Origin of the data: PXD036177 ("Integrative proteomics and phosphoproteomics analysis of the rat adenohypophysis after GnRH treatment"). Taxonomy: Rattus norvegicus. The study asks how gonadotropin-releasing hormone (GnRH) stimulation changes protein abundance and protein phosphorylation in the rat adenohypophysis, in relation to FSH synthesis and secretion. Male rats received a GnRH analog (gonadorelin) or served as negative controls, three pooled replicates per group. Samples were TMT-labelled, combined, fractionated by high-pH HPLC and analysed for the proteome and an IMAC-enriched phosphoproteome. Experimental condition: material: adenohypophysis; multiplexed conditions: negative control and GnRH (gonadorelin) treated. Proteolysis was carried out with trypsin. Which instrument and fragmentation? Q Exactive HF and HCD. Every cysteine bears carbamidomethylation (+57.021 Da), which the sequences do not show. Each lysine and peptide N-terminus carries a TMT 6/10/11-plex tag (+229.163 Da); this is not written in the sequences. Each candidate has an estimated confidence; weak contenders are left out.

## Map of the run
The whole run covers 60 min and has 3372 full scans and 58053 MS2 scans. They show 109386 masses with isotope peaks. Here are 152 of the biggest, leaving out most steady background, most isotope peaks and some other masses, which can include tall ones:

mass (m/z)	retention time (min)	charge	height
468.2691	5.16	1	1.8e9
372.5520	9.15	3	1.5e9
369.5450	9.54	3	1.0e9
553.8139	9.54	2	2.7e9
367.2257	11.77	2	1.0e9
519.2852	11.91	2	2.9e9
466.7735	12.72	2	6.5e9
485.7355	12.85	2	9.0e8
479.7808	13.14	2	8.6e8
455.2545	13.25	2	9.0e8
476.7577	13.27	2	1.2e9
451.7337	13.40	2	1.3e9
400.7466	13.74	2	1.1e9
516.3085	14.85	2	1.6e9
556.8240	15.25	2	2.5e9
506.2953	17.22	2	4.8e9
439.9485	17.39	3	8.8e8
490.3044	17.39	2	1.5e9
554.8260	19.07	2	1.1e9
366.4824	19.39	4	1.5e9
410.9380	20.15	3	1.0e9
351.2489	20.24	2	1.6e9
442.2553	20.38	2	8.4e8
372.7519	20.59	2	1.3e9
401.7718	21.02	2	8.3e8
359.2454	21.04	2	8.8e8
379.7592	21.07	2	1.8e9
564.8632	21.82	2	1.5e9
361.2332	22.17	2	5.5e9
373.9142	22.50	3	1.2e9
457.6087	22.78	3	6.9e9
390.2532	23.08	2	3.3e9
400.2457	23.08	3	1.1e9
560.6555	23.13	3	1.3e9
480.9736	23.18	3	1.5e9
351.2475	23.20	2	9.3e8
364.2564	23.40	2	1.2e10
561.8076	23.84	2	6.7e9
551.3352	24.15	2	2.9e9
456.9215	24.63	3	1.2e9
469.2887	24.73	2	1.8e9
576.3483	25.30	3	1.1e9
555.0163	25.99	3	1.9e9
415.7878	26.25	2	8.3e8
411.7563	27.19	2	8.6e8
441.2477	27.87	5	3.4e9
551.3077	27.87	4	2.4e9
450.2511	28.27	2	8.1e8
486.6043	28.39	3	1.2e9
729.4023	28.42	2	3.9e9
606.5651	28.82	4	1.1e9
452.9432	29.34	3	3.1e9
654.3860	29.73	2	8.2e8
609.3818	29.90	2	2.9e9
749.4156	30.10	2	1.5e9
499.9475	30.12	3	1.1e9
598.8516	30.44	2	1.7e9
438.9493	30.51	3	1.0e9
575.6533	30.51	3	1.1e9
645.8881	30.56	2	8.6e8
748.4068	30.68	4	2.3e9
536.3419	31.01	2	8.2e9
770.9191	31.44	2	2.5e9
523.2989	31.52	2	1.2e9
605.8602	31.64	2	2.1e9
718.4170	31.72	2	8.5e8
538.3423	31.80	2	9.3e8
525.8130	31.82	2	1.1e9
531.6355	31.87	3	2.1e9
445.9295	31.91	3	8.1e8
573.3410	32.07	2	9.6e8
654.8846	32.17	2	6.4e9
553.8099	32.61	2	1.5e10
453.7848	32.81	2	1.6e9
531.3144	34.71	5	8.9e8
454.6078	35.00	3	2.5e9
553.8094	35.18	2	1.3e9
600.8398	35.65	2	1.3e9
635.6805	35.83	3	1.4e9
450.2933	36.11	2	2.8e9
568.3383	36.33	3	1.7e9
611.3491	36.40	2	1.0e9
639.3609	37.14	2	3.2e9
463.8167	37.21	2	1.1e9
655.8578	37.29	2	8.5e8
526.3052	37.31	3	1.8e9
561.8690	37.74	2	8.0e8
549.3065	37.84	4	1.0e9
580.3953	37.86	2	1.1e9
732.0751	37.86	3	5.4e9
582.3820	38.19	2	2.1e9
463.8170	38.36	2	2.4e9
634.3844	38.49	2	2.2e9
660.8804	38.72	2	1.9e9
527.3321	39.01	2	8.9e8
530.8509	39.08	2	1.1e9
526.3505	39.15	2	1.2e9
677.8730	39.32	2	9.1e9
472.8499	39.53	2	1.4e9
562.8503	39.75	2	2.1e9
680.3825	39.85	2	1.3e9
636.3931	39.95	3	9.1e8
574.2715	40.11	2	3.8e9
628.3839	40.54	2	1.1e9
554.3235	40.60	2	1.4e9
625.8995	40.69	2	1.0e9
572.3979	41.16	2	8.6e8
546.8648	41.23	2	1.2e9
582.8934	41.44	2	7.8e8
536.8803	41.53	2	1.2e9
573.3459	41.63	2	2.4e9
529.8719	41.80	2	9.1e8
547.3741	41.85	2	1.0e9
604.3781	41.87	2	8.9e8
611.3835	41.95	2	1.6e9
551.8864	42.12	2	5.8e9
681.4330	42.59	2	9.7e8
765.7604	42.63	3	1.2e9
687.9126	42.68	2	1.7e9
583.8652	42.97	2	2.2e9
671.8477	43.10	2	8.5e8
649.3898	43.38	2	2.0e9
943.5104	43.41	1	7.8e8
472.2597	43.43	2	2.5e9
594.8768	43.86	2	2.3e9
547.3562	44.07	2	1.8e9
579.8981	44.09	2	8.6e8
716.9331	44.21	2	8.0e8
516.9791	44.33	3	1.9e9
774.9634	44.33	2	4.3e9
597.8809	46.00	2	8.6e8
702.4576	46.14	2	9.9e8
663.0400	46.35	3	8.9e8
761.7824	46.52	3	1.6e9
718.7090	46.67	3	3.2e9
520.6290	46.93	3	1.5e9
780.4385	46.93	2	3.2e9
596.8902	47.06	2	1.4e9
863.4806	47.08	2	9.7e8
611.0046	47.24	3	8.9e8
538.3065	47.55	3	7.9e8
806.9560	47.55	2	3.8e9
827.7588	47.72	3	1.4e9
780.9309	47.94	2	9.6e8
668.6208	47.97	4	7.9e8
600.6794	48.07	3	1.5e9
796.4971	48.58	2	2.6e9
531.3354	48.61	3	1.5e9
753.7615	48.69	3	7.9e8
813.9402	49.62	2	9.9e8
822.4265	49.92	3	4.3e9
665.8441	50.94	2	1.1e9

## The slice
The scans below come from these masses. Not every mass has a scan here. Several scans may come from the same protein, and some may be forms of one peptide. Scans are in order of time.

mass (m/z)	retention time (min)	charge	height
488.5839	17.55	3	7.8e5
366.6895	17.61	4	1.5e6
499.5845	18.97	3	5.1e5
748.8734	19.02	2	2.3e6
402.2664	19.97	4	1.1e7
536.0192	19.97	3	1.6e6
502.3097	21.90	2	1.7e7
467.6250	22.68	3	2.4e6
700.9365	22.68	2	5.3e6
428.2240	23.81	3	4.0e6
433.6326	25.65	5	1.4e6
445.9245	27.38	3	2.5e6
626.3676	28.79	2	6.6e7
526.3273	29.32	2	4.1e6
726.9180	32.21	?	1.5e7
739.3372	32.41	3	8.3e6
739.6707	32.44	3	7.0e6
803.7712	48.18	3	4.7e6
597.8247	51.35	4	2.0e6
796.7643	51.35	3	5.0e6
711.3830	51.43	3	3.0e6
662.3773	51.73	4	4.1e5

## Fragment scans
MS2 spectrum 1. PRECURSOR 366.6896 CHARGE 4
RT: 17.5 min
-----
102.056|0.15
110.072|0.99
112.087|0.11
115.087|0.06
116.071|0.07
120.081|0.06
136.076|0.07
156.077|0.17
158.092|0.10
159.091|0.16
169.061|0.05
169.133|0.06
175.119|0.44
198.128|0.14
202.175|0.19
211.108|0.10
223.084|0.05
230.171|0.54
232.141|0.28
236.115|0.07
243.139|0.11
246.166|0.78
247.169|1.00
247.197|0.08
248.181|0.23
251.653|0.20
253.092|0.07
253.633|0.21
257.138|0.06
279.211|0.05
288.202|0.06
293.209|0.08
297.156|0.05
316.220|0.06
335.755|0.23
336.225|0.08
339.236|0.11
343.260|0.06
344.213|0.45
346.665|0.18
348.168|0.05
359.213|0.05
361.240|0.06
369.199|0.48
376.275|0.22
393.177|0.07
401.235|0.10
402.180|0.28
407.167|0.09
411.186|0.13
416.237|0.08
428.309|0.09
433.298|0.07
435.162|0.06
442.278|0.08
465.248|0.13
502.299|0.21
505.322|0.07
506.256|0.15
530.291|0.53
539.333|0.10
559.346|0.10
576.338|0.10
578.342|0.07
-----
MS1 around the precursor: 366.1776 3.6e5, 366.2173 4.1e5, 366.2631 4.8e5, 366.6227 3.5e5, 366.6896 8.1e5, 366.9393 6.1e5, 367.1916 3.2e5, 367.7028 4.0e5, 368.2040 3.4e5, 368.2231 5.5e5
Marked peaks:
175.119 y(1) +R
232.141 y(2) +G
369.199 y(3) +H
506.256 y(4) +H
253.633 y(4)^2
346.665 y(6)^2 +GE
411.186 y(7)^2 +E
344.213 b(1) +N
530.291 b(2) +W
158.092 y(1)-17
402.180 y(7)-18^2
316.220 a(1)
502.299 a(2)
102.056 imm(E)
110.072 imm(H)
112.087 imm(R-17)
159.091 imm(W)
230.171 intact tag
Putative IDs:
- NWLEGEHHGR [firm]
Source protein: Vinexin (Sorbs3, A6HTJ5)

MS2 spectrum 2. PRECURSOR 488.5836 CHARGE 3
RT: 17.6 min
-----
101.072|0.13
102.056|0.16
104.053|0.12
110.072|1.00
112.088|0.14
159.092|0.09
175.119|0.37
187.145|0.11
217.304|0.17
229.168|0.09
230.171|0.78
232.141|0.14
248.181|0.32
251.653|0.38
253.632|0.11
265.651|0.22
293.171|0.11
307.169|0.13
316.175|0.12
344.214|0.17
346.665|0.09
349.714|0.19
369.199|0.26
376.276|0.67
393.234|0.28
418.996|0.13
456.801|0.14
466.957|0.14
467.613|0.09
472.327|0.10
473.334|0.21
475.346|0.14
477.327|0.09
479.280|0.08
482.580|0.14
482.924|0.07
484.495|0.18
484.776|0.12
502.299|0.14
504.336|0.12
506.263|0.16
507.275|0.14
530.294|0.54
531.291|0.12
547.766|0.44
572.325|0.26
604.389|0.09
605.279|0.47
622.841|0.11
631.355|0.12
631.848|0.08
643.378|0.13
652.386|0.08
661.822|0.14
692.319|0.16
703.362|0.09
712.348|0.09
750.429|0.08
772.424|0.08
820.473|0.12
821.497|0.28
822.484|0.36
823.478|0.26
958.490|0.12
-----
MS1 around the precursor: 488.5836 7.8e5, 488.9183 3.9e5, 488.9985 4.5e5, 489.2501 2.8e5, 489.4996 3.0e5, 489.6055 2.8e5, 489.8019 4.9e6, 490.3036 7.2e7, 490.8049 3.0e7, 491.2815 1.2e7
Same neutral mass as scan 1, at another charge and at about the same time. Recurring here: scan 1's b(1), b(2), y(1), y(2), y(3), y(4), y(4)^2 and y(6)^2.
Marked peaks:
175.119 y(1) +R
232.141 y(2) +G
369.199 y(3) +H
506.263 y(4) +H
253.632 y(4)^2
692.319 y(6) +GE
346.665 y(6)^2
344.214 b(1) +N
530.294 b(2) +W
643.378 b(3) +L
772.424 b(4) +E
958.490 b(6) +GE
502.299 a(2)
482.580 precursor-18^3
102.056 imm(E)
110.072 imm(H)
112.088 imm(R-17)
159.092 imm(W)
230.171 intact tag
Putative IDs:
- NWLEGEHHGR [firm]
Source protein: Vinexin (Sorbs3, A6HTJ5)

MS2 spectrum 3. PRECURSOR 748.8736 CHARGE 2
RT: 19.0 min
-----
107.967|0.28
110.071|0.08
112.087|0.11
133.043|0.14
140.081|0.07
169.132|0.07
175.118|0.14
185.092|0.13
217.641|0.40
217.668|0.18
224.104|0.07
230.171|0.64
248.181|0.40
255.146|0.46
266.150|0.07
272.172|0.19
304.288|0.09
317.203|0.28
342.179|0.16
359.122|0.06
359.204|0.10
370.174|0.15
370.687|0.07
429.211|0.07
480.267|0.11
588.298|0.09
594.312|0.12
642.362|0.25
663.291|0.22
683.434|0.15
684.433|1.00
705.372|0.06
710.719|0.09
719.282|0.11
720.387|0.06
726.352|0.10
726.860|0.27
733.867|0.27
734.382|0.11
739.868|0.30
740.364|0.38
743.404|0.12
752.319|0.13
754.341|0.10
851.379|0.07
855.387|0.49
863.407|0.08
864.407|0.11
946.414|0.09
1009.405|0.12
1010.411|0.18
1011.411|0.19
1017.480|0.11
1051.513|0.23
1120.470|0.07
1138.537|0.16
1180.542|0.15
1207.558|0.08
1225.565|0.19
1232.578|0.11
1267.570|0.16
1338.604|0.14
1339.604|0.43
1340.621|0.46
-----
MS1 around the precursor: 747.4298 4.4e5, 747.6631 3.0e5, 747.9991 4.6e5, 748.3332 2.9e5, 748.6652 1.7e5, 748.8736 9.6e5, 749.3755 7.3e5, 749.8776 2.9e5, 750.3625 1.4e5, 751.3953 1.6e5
Marked peaks:
175.118 y(1) +R
272.172 y(2) +P
359.204 y(3) +S
642.362 y(6) +PVS
743.404 y(7) +T
1017.480 y(9) +NC
1180.542 y(10) +Y
317.203 b(1) +S
480.267 b(2) +Y
594.312 b(3) +N
754.341 b(4) +C
855.387 b(5) +T
1051.513 b(7) +PV
1138.537 b(8) +S
1225.565 b(9) +S
255.146 y(2)-17
342.179 y(3)-17
429.211 y(4)-17
1207.558 b(9)-18
739.868 precursor-18^2
740.364 precursor-17^2
112.087 imm(R-17)
133.043 imm(C(cam))
230.171 intact tag
Putative IDs:
- SYNCTPVSSPR [firm]
Source protein: Regulatory associated protein of MTOR, complex 1 (Rptor, D3ZDU2)

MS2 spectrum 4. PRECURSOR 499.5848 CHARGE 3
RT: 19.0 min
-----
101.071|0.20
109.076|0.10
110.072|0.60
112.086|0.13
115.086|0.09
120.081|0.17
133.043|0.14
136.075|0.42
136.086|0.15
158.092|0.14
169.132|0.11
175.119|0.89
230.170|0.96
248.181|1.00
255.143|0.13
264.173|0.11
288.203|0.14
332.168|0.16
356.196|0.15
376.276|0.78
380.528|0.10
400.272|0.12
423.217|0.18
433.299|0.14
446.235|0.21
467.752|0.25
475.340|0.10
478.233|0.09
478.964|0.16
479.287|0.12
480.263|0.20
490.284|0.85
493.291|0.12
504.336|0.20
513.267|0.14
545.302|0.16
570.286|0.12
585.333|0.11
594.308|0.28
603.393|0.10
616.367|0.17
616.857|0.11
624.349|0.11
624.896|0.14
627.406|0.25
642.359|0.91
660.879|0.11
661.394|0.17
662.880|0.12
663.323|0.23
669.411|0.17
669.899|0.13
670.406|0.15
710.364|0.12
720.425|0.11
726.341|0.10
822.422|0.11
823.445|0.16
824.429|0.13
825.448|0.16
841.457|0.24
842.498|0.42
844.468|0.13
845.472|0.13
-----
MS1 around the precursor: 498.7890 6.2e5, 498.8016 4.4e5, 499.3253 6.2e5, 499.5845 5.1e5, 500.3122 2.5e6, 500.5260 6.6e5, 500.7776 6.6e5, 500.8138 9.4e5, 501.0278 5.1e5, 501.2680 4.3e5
Same neutral mass as scan 3, at another charge and at about the same time. Shared peaks include that scan's b(2), b(3), y(1) and y(6).
Marked peaks:
175.119 y(1) +R
446.235 y(4) +SSP
545.302 y(5) +V
642.359 y(6) +P
480.263 b(2) +SY
594.308 b(3) +N
158.092 y(1)-17
255.143 y(2)-17
624.349 y(6)-18
112.086 imm(R-17)
133.043 imm(C(cam))
136.075 imm(Y)
230.170 intact tag
Putative IDs:
- SYNCTPVSSPR [firm]
Source protein: Regulatory associated protein of MTOR, complex 1 (Rptor, D3ZDU2)

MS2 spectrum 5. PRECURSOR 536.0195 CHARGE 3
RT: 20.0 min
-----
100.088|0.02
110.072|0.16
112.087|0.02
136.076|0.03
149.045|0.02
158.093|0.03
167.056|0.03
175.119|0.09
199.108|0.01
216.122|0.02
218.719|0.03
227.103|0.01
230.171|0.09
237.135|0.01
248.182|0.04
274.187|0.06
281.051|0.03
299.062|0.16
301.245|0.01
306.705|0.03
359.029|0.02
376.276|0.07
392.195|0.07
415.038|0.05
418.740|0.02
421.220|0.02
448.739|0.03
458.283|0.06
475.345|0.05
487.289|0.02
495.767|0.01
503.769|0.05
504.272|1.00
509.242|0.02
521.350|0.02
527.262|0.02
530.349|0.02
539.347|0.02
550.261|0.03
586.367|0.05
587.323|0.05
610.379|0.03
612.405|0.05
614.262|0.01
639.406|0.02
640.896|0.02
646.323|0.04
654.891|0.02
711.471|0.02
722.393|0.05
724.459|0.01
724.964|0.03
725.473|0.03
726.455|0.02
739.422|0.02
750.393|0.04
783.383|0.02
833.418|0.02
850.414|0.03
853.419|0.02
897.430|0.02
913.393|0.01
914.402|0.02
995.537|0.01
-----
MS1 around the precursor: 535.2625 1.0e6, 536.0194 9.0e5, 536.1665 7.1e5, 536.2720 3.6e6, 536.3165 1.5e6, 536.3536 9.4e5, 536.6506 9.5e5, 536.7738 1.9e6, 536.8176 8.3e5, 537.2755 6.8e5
Marked peaks:
376.276 y(1) +K
530.349 y(3) +PG
521.350 y(6)^2 +GPK
639.406 y(8)^2 +HV
301.245 a(1)
110.072 imm(H)
230.171 intact tag
Putative IDs:
- VHVGPKPGK [good]
Source protein: Arginyl-tRNA--protein transferase 1 (Ate1, A0A8I6AL43)
Probable co-eluting peptide: ETGEHLVHVK [z=3] - y(2) 475.345, y(3) 612.405, b(4) 646.323, y(4) 711.471, b(5) 783.383, b(7) 995.537

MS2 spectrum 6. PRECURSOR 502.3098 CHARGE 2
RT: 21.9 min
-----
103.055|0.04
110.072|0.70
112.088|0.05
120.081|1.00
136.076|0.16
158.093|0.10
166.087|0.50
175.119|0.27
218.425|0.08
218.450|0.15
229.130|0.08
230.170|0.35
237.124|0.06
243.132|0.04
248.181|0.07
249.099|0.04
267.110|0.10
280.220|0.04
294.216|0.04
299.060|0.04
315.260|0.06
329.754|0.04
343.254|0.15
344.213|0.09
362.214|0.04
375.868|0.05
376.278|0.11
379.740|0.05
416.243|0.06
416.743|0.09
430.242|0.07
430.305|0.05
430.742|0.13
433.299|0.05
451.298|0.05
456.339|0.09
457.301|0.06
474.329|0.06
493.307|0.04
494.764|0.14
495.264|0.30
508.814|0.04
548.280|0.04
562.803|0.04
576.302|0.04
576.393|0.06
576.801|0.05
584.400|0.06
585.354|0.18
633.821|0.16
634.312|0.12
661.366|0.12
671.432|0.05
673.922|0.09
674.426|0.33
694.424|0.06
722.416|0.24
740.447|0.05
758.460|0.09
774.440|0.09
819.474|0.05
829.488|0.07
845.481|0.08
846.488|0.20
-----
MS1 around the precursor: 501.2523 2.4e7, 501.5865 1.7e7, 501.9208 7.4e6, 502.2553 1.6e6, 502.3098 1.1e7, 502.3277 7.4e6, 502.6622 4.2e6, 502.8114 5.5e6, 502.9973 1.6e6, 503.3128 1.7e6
Marked peaks:
175.119 y(1) +R
548.280 y(5)
661.366 y(6) +L
343.254 b(1) +L
456.339 b(2) +L
584.400 b(3) +Q
671.432 b(4) +S
758.460 b(5) +S
829.488 b(6) +A
158.093 y(1)-17
229.130 y(2)-17
740.447 b(5)-18
315.260 a(1)
493.307 precursor-18^2
112.088 imm(R-17)
230.170 intact tag
Putative IDs:
- LLQSSAR [firm]
Source protein: Regulatory associated protein of MTOR, complex 1 (Rptor, D3ZDU2)

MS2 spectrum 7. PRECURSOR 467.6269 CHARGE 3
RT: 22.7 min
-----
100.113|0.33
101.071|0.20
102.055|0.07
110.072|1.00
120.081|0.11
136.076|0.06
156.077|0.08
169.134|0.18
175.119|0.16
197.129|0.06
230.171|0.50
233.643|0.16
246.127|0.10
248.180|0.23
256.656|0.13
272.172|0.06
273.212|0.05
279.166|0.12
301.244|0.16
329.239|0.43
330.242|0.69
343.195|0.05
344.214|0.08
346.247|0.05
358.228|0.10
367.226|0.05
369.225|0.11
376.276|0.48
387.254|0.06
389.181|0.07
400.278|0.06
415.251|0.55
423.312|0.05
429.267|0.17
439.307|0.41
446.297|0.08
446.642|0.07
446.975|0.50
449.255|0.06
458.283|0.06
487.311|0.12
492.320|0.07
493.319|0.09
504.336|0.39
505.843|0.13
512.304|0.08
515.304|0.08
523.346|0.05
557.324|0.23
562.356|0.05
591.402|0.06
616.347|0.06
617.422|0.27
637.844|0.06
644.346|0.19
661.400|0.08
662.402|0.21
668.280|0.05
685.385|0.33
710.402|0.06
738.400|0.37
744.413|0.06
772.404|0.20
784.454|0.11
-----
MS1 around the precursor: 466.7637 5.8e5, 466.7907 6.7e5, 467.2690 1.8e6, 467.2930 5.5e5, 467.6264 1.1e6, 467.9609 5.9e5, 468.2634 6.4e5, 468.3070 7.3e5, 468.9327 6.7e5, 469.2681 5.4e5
Marked peaks:
376.276 y(1) +K
504.336 y(2) +Q
617.422 y(3) +I
358.228 b(1) +Q
429.267 b(2) +A
557.324 b(3) +Q
685.385 b(4) +Q
784.454 b(5) +V
487.311 y(2)-17
101.071 imm(Q)
230.171 intact tag
Putative IDs:
- QAQQVIQK [firm]
Source protein: Regulatory associated protein of MTOR, complex 1 (Rptor, D3ZDU2)

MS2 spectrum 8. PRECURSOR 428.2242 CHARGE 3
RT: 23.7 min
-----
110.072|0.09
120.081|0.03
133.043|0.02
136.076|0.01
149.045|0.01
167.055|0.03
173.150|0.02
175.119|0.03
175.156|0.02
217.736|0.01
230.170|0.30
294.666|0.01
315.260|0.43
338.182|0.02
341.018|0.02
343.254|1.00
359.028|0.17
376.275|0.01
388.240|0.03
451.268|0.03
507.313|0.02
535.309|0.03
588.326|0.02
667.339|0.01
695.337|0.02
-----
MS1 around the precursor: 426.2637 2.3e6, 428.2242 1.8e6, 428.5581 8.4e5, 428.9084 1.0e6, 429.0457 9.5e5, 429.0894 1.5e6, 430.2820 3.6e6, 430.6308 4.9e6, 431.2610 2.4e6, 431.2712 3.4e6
Marked peaks:
175.119 y(1) +R
338.182 y(2) +Y
451.268 y(3) +L
588.326 y(4) +H
294.666 y(4)^2
388.240 b(2) +TG
535.309 b(3) +F
695.337 b(4) +C
507.313 a(3)
110.072 imm(H)
120.081 imm(F)
133.043 imm(C(cam))
136.076 imm(Y)
230.170 intact tag
Putative IDs:
- TGFCHLYR [good]
Source protein: dipeptidyl-peptidase IV (Dpp9, A0A8I6GBE0)

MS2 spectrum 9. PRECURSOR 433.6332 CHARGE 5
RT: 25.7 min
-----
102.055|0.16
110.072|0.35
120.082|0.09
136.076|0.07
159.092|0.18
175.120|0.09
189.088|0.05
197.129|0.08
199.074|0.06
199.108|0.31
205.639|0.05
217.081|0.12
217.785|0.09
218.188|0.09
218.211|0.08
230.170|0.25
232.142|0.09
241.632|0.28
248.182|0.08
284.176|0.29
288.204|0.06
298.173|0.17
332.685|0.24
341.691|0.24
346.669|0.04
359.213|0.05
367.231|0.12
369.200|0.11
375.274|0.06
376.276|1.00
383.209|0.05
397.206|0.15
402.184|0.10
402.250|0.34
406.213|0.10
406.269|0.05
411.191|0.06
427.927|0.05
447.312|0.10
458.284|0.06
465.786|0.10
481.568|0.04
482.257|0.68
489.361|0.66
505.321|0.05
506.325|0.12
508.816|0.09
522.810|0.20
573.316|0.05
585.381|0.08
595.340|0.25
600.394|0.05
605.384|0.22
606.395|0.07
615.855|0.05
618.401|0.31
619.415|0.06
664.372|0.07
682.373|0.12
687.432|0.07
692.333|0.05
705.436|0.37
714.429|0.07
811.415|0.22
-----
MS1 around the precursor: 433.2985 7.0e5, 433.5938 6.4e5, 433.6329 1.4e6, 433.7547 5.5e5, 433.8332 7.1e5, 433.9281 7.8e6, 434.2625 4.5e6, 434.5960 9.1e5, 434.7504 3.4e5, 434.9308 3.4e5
Relative to scan 1, the neutral mass is about 700.40 Da heavier. The peaks in common include that scan's y(1), y(2), y(3), y(6)^2 and y(7)^2.
Marked peaks:
175.120 y(1) +R
232.142 y(2) +G
369.200 y(3) +H
692.333 y(6) +GEH
346.669 y(6)^2
411.191 y(7)^2 +E
359.213 b(1) +E
458.284 b(2) +V
573.316 b(3) +D
465.786 b(4)^2 +K
522.810 b(5)^2 +N
615.855 b(6)^2 +W
402.184 y(7)-18^2
102.055 imm(E)
110.072 imm(H)
159.092 imm(W)
230.170 intact tag
Putative IDs:
- EVDKNWLEGEHHGR [firm]
Source protein: Vinexin (Sorbs3, A6HTJ5)

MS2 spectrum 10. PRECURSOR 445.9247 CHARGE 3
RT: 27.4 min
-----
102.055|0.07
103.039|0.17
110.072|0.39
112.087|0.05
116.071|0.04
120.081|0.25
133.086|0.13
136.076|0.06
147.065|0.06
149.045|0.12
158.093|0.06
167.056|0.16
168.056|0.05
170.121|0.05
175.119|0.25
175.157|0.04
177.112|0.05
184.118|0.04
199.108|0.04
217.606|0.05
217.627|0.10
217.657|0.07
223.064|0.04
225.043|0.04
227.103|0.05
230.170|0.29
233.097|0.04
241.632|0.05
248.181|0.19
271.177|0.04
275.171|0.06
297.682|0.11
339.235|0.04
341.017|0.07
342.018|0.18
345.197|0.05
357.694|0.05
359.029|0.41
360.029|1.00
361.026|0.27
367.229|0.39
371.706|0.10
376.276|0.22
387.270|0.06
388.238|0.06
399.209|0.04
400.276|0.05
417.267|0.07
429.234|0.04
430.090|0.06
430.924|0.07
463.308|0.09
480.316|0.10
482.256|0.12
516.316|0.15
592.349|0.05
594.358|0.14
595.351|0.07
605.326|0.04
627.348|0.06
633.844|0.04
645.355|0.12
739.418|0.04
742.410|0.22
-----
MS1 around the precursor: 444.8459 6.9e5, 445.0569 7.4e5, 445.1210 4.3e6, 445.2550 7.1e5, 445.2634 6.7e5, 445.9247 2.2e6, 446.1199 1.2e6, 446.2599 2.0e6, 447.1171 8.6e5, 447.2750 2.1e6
Marked peaks:
175.119 y(1) +R
387.270 y(3) +VI
516.316 y(4) +E
645.355 y(5) +E
742.410 y(6) +P
371.706 y(6)^2
367.229 b(1) +H
184.118 b(1)^2
480.316 b(2) +L
594.358 b(3) +N
297.682 b(3)^2
158.093 y(1)-17
271.177 y(2)-17
627.348 y(5)-18
339.235 a(1)
102.055 imm(E)
110.072 imm(H)
112.087 imm(R-17)
230.170 intact tag
Putative IDs:
- HLNPEEVIR [firm]
Source protein: Transcription elongation factor A protein-like 8 (Tceal8, Q6I7R5)

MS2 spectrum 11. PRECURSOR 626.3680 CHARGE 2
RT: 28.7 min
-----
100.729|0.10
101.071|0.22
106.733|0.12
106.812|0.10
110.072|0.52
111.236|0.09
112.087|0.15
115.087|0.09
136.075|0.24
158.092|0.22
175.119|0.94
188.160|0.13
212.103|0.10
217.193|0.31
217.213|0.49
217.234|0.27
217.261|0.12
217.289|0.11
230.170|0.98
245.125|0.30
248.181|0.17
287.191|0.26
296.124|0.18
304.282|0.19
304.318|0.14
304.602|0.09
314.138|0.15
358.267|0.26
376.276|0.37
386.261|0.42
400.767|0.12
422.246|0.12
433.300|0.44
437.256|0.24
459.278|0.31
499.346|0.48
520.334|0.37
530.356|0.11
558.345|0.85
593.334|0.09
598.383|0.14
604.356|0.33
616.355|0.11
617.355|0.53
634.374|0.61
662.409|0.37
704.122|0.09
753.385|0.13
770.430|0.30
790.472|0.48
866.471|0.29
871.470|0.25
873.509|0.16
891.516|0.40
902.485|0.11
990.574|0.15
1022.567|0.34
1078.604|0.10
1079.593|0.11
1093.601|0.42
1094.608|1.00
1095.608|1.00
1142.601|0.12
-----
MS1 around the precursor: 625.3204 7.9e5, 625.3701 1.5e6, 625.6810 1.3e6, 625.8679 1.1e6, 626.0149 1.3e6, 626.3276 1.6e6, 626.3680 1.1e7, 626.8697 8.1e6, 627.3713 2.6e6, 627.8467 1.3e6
Marked peaks:
175.119 y(1) +R
753.385 y(6)
866.471 y(7) +L
287.191 b(1) +G
386.261 b(2) +V
499.346 b(3) +L
662.409 b(4) +Y
790.472 b(5) +Q
891.516 b(6) +T
990.574 b(7) +V
158.092 y(1)-17
245.125 y(2)-17
873.509 b(6)-18
358.267 a(2)
617.355 precursor-18^2
101.071 imm(Q)
112.087 imm(R-17)
136.075 imm(Y)
230.170 intact tag
Putative IDs:
- GVLYQTVSR [firm]
Source protein: Collagen alpha-1(VI) chain (Col6a1, D3ZUL3)

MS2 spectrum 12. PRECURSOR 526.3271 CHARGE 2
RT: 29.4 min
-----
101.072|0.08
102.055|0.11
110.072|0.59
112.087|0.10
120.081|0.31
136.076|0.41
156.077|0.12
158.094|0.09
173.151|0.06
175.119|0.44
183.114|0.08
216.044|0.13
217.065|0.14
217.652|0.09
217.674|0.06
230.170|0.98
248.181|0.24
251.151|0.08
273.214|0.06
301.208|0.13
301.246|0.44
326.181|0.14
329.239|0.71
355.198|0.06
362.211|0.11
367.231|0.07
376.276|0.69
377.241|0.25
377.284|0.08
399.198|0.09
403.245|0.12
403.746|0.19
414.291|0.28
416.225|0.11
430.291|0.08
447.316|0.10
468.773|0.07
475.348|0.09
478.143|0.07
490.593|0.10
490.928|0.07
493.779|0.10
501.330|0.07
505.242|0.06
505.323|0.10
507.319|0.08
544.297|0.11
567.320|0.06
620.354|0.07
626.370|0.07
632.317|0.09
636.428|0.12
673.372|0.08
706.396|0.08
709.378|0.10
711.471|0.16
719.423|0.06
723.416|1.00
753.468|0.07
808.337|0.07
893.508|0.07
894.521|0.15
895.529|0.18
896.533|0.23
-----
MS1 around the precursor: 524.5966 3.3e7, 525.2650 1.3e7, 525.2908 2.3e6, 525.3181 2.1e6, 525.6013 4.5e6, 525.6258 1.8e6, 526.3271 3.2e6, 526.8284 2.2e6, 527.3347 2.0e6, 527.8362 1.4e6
Marked peaks:
175.119 y(1) +R
416.225 y(4) +PSG
723.416 y(7) +PPL
362.211 y(7)^2
329.239 b(1) +V
636.428 b(4) +PPL
158.094 y(1)-17
399.198 y(4)-17
301.246 a(1)
355.198 int(LPSG)
112.087 imm(R-17)
230.170 intact tag
Putative IDs:
- VPPLPSGR [tentative]
Source protein: Peroxisomal ATPase PEX6 (Pex6, P54777), if the peptide is right

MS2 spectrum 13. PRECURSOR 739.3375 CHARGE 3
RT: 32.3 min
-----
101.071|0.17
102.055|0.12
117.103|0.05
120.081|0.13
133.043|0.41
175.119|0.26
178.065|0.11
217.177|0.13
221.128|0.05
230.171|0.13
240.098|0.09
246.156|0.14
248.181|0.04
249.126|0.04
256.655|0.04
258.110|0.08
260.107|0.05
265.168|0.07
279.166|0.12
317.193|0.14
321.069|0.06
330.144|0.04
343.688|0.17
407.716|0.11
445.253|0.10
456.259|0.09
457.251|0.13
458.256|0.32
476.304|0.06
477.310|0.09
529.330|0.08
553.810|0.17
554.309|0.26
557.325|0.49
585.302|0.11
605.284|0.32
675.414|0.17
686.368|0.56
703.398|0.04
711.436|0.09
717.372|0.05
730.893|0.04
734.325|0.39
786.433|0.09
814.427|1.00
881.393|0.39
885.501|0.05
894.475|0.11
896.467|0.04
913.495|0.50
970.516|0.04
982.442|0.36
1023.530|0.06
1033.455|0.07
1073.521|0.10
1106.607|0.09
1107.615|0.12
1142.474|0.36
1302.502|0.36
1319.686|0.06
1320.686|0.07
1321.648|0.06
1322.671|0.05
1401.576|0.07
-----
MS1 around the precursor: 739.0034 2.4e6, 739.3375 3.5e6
Marked peaks:
175.119 y(1) +R
246.156 y(2) +A
317.193 y(3) +A
445.253 y(4) +Q
605.284 y(5) +C
734.325 y(6) +E
881.393 y(7) +F
982.442 y(8) +T
1142.474 y(9) +C
1302.502 y(10) +C
1401.576 y(11) +V
458.256 b(2) +NN
557.325 b(3) +V
686.368 b(4) +E
814.427 b(5) +Q
913.495 b(6) +V
1073.521 b(7) +C
896.467 b(6)-17
529.330 a(3)
786.433 a(5)
885.501 a(6)
240.098 int(EQ-18)
258.110 int(EQ)
260.107 int(VC)
321.069 int(CC)
101.071 imm(Q)
102.055 imm(E)
120.081 imm(F)
133.043 imm(C(cam))
230.171 intact tag
Putative IDs:
- NNVEQVCCTFECQAAR picked at isotope +1 [firm]
Source protein: Collagen alpha-1(VI) chain (Col6a1, D3ZUL3)

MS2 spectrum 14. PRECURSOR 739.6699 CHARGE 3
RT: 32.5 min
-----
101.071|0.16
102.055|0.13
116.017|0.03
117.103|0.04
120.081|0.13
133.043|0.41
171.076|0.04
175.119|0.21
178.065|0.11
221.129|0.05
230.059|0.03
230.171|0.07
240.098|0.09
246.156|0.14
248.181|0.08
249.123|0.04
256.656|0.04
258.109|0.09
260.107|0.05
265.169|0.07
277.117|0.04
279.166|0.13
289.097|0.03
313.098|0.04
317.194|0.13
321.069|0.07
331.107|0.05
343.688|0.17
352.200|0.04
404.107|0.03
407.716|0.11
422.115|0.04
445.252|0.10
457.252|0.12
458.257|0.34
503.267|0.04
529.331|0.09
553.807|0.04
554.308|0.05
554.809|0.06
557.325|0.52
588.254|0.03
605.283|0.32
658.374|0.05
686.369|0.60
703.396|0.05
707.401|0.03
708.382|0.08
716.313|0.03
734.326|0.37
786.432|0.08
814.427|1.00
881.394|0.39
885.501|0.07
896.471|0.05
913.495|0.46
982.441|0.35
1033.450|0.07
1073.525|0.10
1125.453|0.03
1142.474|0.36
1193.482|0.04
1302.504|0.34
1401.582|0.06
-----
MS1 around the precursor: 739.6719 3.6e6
Marked peaks:
175.119 y(1) +R
246.156 y(2) +A
317.194 y(3) +A
445.252 y(4) +Q
605.283 y(5) +C
734.326 y(6) +E
881.394 y(7) +F
982.441 y(8) +T
1142.474 y(9) +C
1302.504 y(10) +C
1401.582 y(11) +V
458.257 b(2) +NN
557.325 b(3) +V
686.369 b(4) +E
814.427 b(5) +Q
913.495 b(6) +V
1073.525 b(7) +C
588.254 y(5)-17
716.313 y(6)-18
1125.453 y(9)-17
896.471 b(6)-17
529.331 a(3)
658.374 a(4)
786.432 a(5)
885.501 a(6)
221.129 int(TF-28)
240.098 int(EQ-18)
249.123 int(TF)
258.109 int(EQ)
260.107 int(VC)
277.117 int(FE)
289.097 int(CQ)
321.069 int(CC)
404.107 int(CCT-18)
422.115 int(CCT)
101.071 imm(Q)
102.055 imm(E)
120.081 imm(F)
133.043 imm(C(cam))
230.171 intact tag
Putative IDs:
- NNVEQVCCTFECQAAR picked at isotope +2 [firm]
Source protein: Collagen alpha-1(VI) chain (Col6a1, D3ZUL3)

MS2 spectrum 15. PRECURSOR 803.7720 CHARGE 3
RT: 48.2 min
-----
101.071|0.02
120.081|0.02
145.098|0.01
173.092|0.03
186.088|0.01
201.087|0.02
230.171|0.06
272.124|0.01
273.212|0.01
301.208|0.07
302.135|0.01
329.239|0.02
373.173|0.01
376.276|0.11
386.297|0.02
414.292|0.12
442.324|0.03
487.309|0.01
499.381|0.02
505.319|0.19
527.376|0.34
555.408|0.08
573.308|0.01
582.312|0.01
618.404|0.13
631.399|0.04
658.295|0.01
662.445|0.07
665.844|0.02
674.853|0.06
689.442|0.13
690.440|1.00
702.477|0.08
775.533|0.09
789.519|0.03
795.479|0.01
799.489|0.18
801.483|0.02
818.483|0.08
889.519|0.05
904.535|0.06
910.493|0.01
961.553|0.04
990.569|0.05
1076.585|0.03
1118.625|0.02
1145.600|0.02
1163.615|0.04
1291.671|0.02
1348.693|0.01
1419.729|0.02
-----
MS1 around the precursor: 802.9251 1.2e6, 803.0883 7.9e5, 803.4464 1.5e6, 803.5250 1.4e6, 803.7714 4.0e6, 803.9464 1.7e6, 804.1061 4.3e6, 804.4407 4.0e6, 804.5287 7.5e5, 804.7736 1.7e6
Marked peaks:
376.276 y(1) +K
505.319 y(2) +E
618.404 y(3) +I
689.442 y(4) +A
818.483 y(5) +E
889.519 y(6) +A
990.569 y(7) +T
1118.625 y(9) +GA
329.239 b(1) +V
442.324 b(2) +L
555.408 b(3) +L
702.477 b(4) +F
904.535 b(6) +SD
961.553 b(7) +G
1076.585 b(8) +N[Deamidated]
1163.615 b(9) +S
1291.671 b(10) +Q
1348.693 b(11) +G
1419.729 b(12) +A
487.309 y(2)-18
1145.600 b(9)-18
272.124 int(AEA)
302.135 int(TAE)
373.173 int(ATAE)
101.071 imm(Q)
120.081 imm(F)
230.171 intact tag
Putative IDs:
- VLLFSDGN[Deamidated]SQGATAEAIEK [firm]
Source protein: Collagen alpha-1(VI) chain (Col6a1, D3ZUL3)

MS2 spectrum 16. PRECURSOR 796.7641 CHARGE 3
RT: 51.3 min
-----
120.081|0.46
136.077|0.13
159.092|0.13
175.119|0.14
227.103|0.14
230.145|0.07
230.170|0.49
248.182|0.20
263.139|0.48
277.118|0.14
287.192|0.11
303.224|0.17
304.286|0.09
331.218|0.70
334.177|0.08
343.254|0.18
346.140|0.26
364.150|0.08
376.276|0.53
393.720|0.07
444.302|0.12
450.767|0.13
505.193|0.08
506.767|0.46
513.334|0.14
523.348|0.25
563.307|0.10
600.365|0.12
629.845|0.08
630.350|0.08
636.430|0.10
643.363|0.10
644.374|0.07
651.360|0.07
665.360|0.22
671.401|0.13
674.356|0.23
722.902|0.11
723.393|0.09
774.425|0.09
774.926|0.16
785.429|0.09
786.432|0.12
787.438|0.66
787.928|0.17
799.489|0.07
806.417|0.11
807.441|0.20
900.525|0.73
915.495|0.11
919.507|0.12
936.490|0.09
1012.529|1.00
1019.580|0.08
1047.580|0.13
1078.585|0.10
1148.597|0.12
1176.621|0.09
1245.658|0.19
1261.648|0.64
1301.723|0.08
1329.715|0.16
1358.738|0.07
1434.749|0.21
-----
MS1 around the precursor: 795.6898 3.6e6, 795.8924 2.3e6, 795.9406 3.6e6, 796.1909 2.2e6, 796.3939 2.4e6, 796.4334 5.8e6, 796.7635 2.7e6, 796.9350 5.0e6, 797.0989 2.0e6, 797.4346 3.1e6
Marked peaks:
376.276 y(1) +K
513.334 y(2) +H
600.365 y(3) +S
671.401 y(4) +A
786.432 y(5) +D
393.720 y(5)^2
1012.529 y(7) +PE
506.767 y(7)^2
563.307 y(8)^2 +L
674.356 b(4)
787.438 b(5) +L
900.525 b(6) +I
1047.580 b(7) +F
1176.621 b(8) +E
1245.658 b(9)-18
1358.738 b(10)-18
227.103 int(PE)
277.118 int(FE)
346.140 int(FES-18)
364.150 int(FES)
120.081 imm(F)
230.170 intact tag
Putative IDs:
- SLEDLIFESLPEDASHK [firm]
Source protein: Arginyl-tRNA--protein transferase 1 (Ate1, A0A8I6AL43)

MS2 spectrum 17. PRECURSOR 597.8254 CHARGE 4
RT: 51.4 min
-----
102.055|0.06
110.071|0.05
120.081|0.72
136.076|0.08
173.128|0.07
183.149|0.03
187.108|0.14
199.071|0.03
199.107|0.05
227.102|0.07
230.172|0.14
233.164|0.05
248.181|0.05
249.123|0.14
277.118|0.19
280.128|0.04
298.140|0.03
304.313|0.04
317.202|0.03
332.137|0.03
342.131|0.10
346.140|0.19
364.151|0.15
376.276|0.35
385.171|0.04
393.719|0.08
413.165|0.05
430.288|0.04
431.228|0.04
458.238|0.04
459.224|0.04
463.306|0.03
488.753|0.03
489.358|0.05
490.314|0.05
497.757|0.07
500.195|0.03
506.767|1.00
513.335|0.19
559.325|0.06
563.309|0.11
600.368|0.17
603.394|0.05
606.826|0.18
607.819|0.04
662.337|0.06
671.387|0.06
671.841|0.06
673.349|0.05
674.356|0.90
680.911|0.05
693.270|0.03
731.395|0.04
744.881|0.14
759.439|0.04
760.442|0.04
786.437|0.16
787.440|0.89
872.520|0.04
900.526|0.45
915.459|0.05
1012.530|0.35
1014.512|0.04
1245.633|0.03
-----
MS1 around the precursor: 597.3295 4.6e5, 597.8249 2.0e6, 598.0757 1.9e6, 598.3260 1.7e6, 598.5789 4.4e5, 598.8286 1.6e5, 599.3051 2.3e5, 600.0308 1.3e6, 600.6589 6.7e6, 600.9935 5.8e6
The same neutral mass as scan 16, at another charge and at about the same time. The peaks in common include that scan's y(1), y(2), y(3), y(5), y(5)^2, y(7), y(7)^2 and y(8)^2.
Marked peaks:
376.276 y(1) +K
513.335 y(2) +H
600.368 y(3) +S
786.437 y(5) +DA
393.719 y(5)^2
458.238 y(6)^2 +E
1012.530 y(7) +P
506.767 y(7)^2
563.309 y(8)^2 +L
606.826 y(9)^2 +S
744.881 y(11)^2 +FE
317.202 b(1) +S
430.288 b(2) +L
559.325 b(3) +E
674.356 b(4) +D
787.440 b(5) +L
900.526 b(6) +I
497.757 y(7)-18^2
662.337 y(10)-18^2
199.107 int(PE-28)
227.102 int(PE)
249.123 int(FE-28)
277.118 int(FE)
342.131 int(PED)
346.140 int(FES-18)
364.151 int(FES)
413.165 int(PEDA)
102.055 imm(E)
110.071 imm(H)
120.081 imm(F)
230.172 intact tag
Putative IDs:
- SLEDLIFESLPEDASHK [firm]
Source protein: Arginyl-tRNA--protein transferase 1 (Ate1, A0A8I6AL43)

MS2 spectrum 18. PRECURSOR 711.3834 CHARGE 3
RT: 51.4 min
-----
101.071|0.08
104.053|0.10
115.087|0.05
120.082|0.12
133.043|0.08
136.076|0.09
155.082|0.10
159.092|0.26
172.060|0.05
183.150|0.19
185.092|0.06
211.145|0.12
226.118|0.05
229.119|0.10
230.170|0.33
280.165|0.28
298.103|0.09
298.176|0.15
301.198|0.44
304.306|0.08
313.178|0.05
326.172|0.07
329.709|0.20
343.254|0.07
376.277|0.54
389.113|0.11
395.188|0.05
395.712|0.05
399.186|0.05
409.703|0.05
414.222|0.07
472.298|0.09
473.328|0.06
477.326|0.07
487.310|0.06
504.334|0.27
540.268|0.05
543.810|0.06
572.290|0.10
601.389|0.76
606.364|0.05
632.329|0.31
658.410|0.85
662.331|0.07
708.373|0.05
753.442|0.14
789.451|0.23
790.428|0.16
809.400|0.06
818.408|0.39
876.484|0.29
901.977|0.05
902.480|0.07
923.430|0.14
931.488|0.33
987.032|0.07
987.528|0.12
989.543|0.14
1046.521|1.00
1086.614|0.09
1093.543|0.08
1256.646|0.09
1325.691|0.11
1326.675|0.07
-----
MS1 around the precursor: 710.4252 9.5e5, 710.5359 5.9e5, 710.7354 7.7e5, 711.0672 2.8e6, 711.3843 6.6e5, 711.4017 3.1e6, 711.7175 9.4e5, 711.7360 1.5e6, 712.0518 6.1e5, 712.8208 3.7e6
Marked peaks:
376.277 y(1) +K
504.334 y(2) +Q
601.389 y(3) +P
301.198 y(3)^2
658.410 y(4) +G
329.709 y(4)^2
789.451 y(5) +M
876.484 y(6) +S
1086.614 y(8) +PL
543.810 y(8)^2
343.254 b(1) +L
472.298 b(2) +E
632.329 b(3) +C
818.408 b(4) +W
931.488 b(5) +I
1046.521 b(6) +D
1256.646 b(8) +PL
487.310 y(2)-17
1325.691 b(9)-18
155.082 int(GP)
183.150 int(PL-28)
211.145 int(PL)
226.118 int(PQ)
229.119 int(ID)
280.165 int(PLS-18)
298.176 int(PLS)
326.172 int(IDP)
101.071 imm(Q)
104.053 imm(M)
133.043 imm(C(cam))
159.092 imm(W)
230.170 intact tag
Putative IDs:
- LECWIDPLSMGPQK [firm]
Source protein: Regulatory associated protein of MTOR, complex 1 (Rptor, D3ZDU2)

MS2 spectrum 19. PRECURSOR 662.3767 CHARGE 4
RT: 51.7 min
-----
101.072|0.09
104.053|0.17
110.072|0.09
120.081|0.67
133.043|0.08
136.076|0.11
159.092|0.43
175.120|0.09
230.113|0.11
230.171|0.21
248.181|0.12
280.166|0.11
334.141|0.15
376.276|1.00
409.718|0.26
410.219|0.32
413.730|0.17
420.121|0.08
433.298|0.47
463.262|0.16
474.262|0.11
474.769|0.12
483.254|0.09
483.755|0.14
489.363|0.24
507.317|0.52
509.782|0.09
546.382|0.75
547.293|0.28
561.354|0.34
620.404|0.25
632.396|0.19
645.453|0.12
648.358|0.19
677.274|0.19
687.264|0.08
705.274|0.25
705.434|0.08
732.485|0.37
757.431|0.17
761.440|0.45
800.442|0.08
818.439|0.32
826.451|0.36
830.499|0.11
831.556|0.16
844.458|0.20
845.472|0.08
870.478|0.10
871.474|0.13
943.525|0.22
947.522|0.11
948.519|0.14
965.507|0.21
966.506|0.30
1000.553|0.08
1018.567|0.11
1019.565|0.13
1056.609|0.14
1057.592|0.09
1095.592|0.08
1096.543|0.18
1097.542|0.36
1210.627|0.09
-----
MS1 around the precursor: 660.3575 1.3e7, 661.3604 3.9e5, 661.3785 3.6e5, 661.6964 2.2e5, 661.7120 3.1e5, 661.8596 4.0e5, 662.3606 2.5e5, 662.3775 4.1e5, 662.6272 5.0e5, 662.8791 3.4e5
Marked peaks:
376.276 y(1) +K
489.363 y(2) +I
546.382 y(3) +G
645.453 y(4) +V
732.485 y(5) +S
831.556 y(6) +V
547.293 b(3) +DTT
757.431 b(5) +PL
844.458 b(6) +S
943.525 b(7) +V
1056.609 b(8) +L
826.451 b(6)-18
420.121 int(CGSD)
101.072 imm(Q)
133.043 imm(C(cam))
230.171 intact tag
Putative IDs:
- DTTPLSVLCGSDIQVVSVGIK [firm]
Source protein: Collagen alpha-1(VI) chain (Col6a1, D3ZUL3)
Probable co-eluting peptide: AFAELWAFDAAQGK [z=3] - y(2) 433.298, y(3) 561.354, y(4) 632.396, b(4) 648.358, b(5) 761.440, b(6) 947.522

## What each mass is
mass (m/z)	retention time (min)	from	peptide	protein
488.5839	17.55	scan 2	NWLEGEHHGR	Sorbs3
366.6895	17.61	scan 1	NWLEGEHHGR	Sorbs3
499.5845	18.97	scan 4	SYNCTPVSSPR	Rptor
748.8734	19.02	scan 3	SYNCTPVSSPR	Rptor
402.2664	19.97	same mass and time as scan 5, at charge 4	VHVGPKPGK	Ate1
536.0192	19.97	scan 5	VHVGPKPGK	Ate1
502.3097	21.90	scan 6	LLQSSAR	Rptor
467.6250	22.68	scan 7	QAQQVIQK	Rptor
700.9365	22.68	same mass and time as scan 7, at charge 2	QAQQVIQK	Rptor
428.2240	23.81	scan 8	TGFCHLYR	Dpp9
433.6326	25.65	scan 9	EVDKNWLEGEHHGR	Sorbs3
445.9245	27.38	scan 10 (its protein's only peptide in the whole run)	HLNPEEVIR	Tceal8 (rests on one peptide)
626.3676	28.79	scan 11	GVLYQTVSR	Col6a1
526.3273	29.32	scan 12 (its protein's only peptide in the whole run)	VPPLPSGR (uncertain)	Pex6, if the peptide is right (rests on one peptide)
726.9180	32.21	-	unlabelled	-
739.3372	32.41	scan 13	NNVEQVCCTFECQAAR picked at isotope +1	Col6a1
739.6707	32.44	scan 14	NNVEQVCCTFECQAAR picked at isotope +2	Col6a1
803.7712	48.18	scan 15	VLLFSDGN[Deamidated]SQGATAEAIEK	Col6a1
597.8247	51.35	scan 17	SLEDLIFESLPEDASHK	Ate1
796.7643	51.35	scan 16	SLEDLIFESLPEDASHK	Ate1
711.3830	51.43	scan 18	LECWIDPLSMGPQK	Rptor
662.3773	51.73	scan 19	DTTPLSVLCGSDIQVVSVGIK	Col6a1

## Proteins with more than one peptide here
- Scans 1, 2 and 9: 2 peptides of Vinexin (Sorbs3, A6HTJ5). These scans cover residues 475-488 of its 733 residues.
- Scans 3, 4, 6, 7 and 18: 4 peptides of Regulatory associated protein of MTOR, complex 1 (Rptor, D3ZDU2). These scans cover residues 102-115, 377-387, 497-503 and 1019-1026 of its 1353 residues.
- Scans 5, 16 and 17: 2 peptides of Arginyl-tRNA--protein transferase 1 (Ate1, A0A8I6AL43). These scans cover residues 191-199 and 255-271 of its 563 residues.
- Scans 11, 13, 14, 15 and 19: 4 peptides of Collagen alpha-1(VI) chain (Col6a1, D3ZUL3). These scans cover residues 249-264, 745-765, 945-963 and 1021-1029 of its 1034 residues.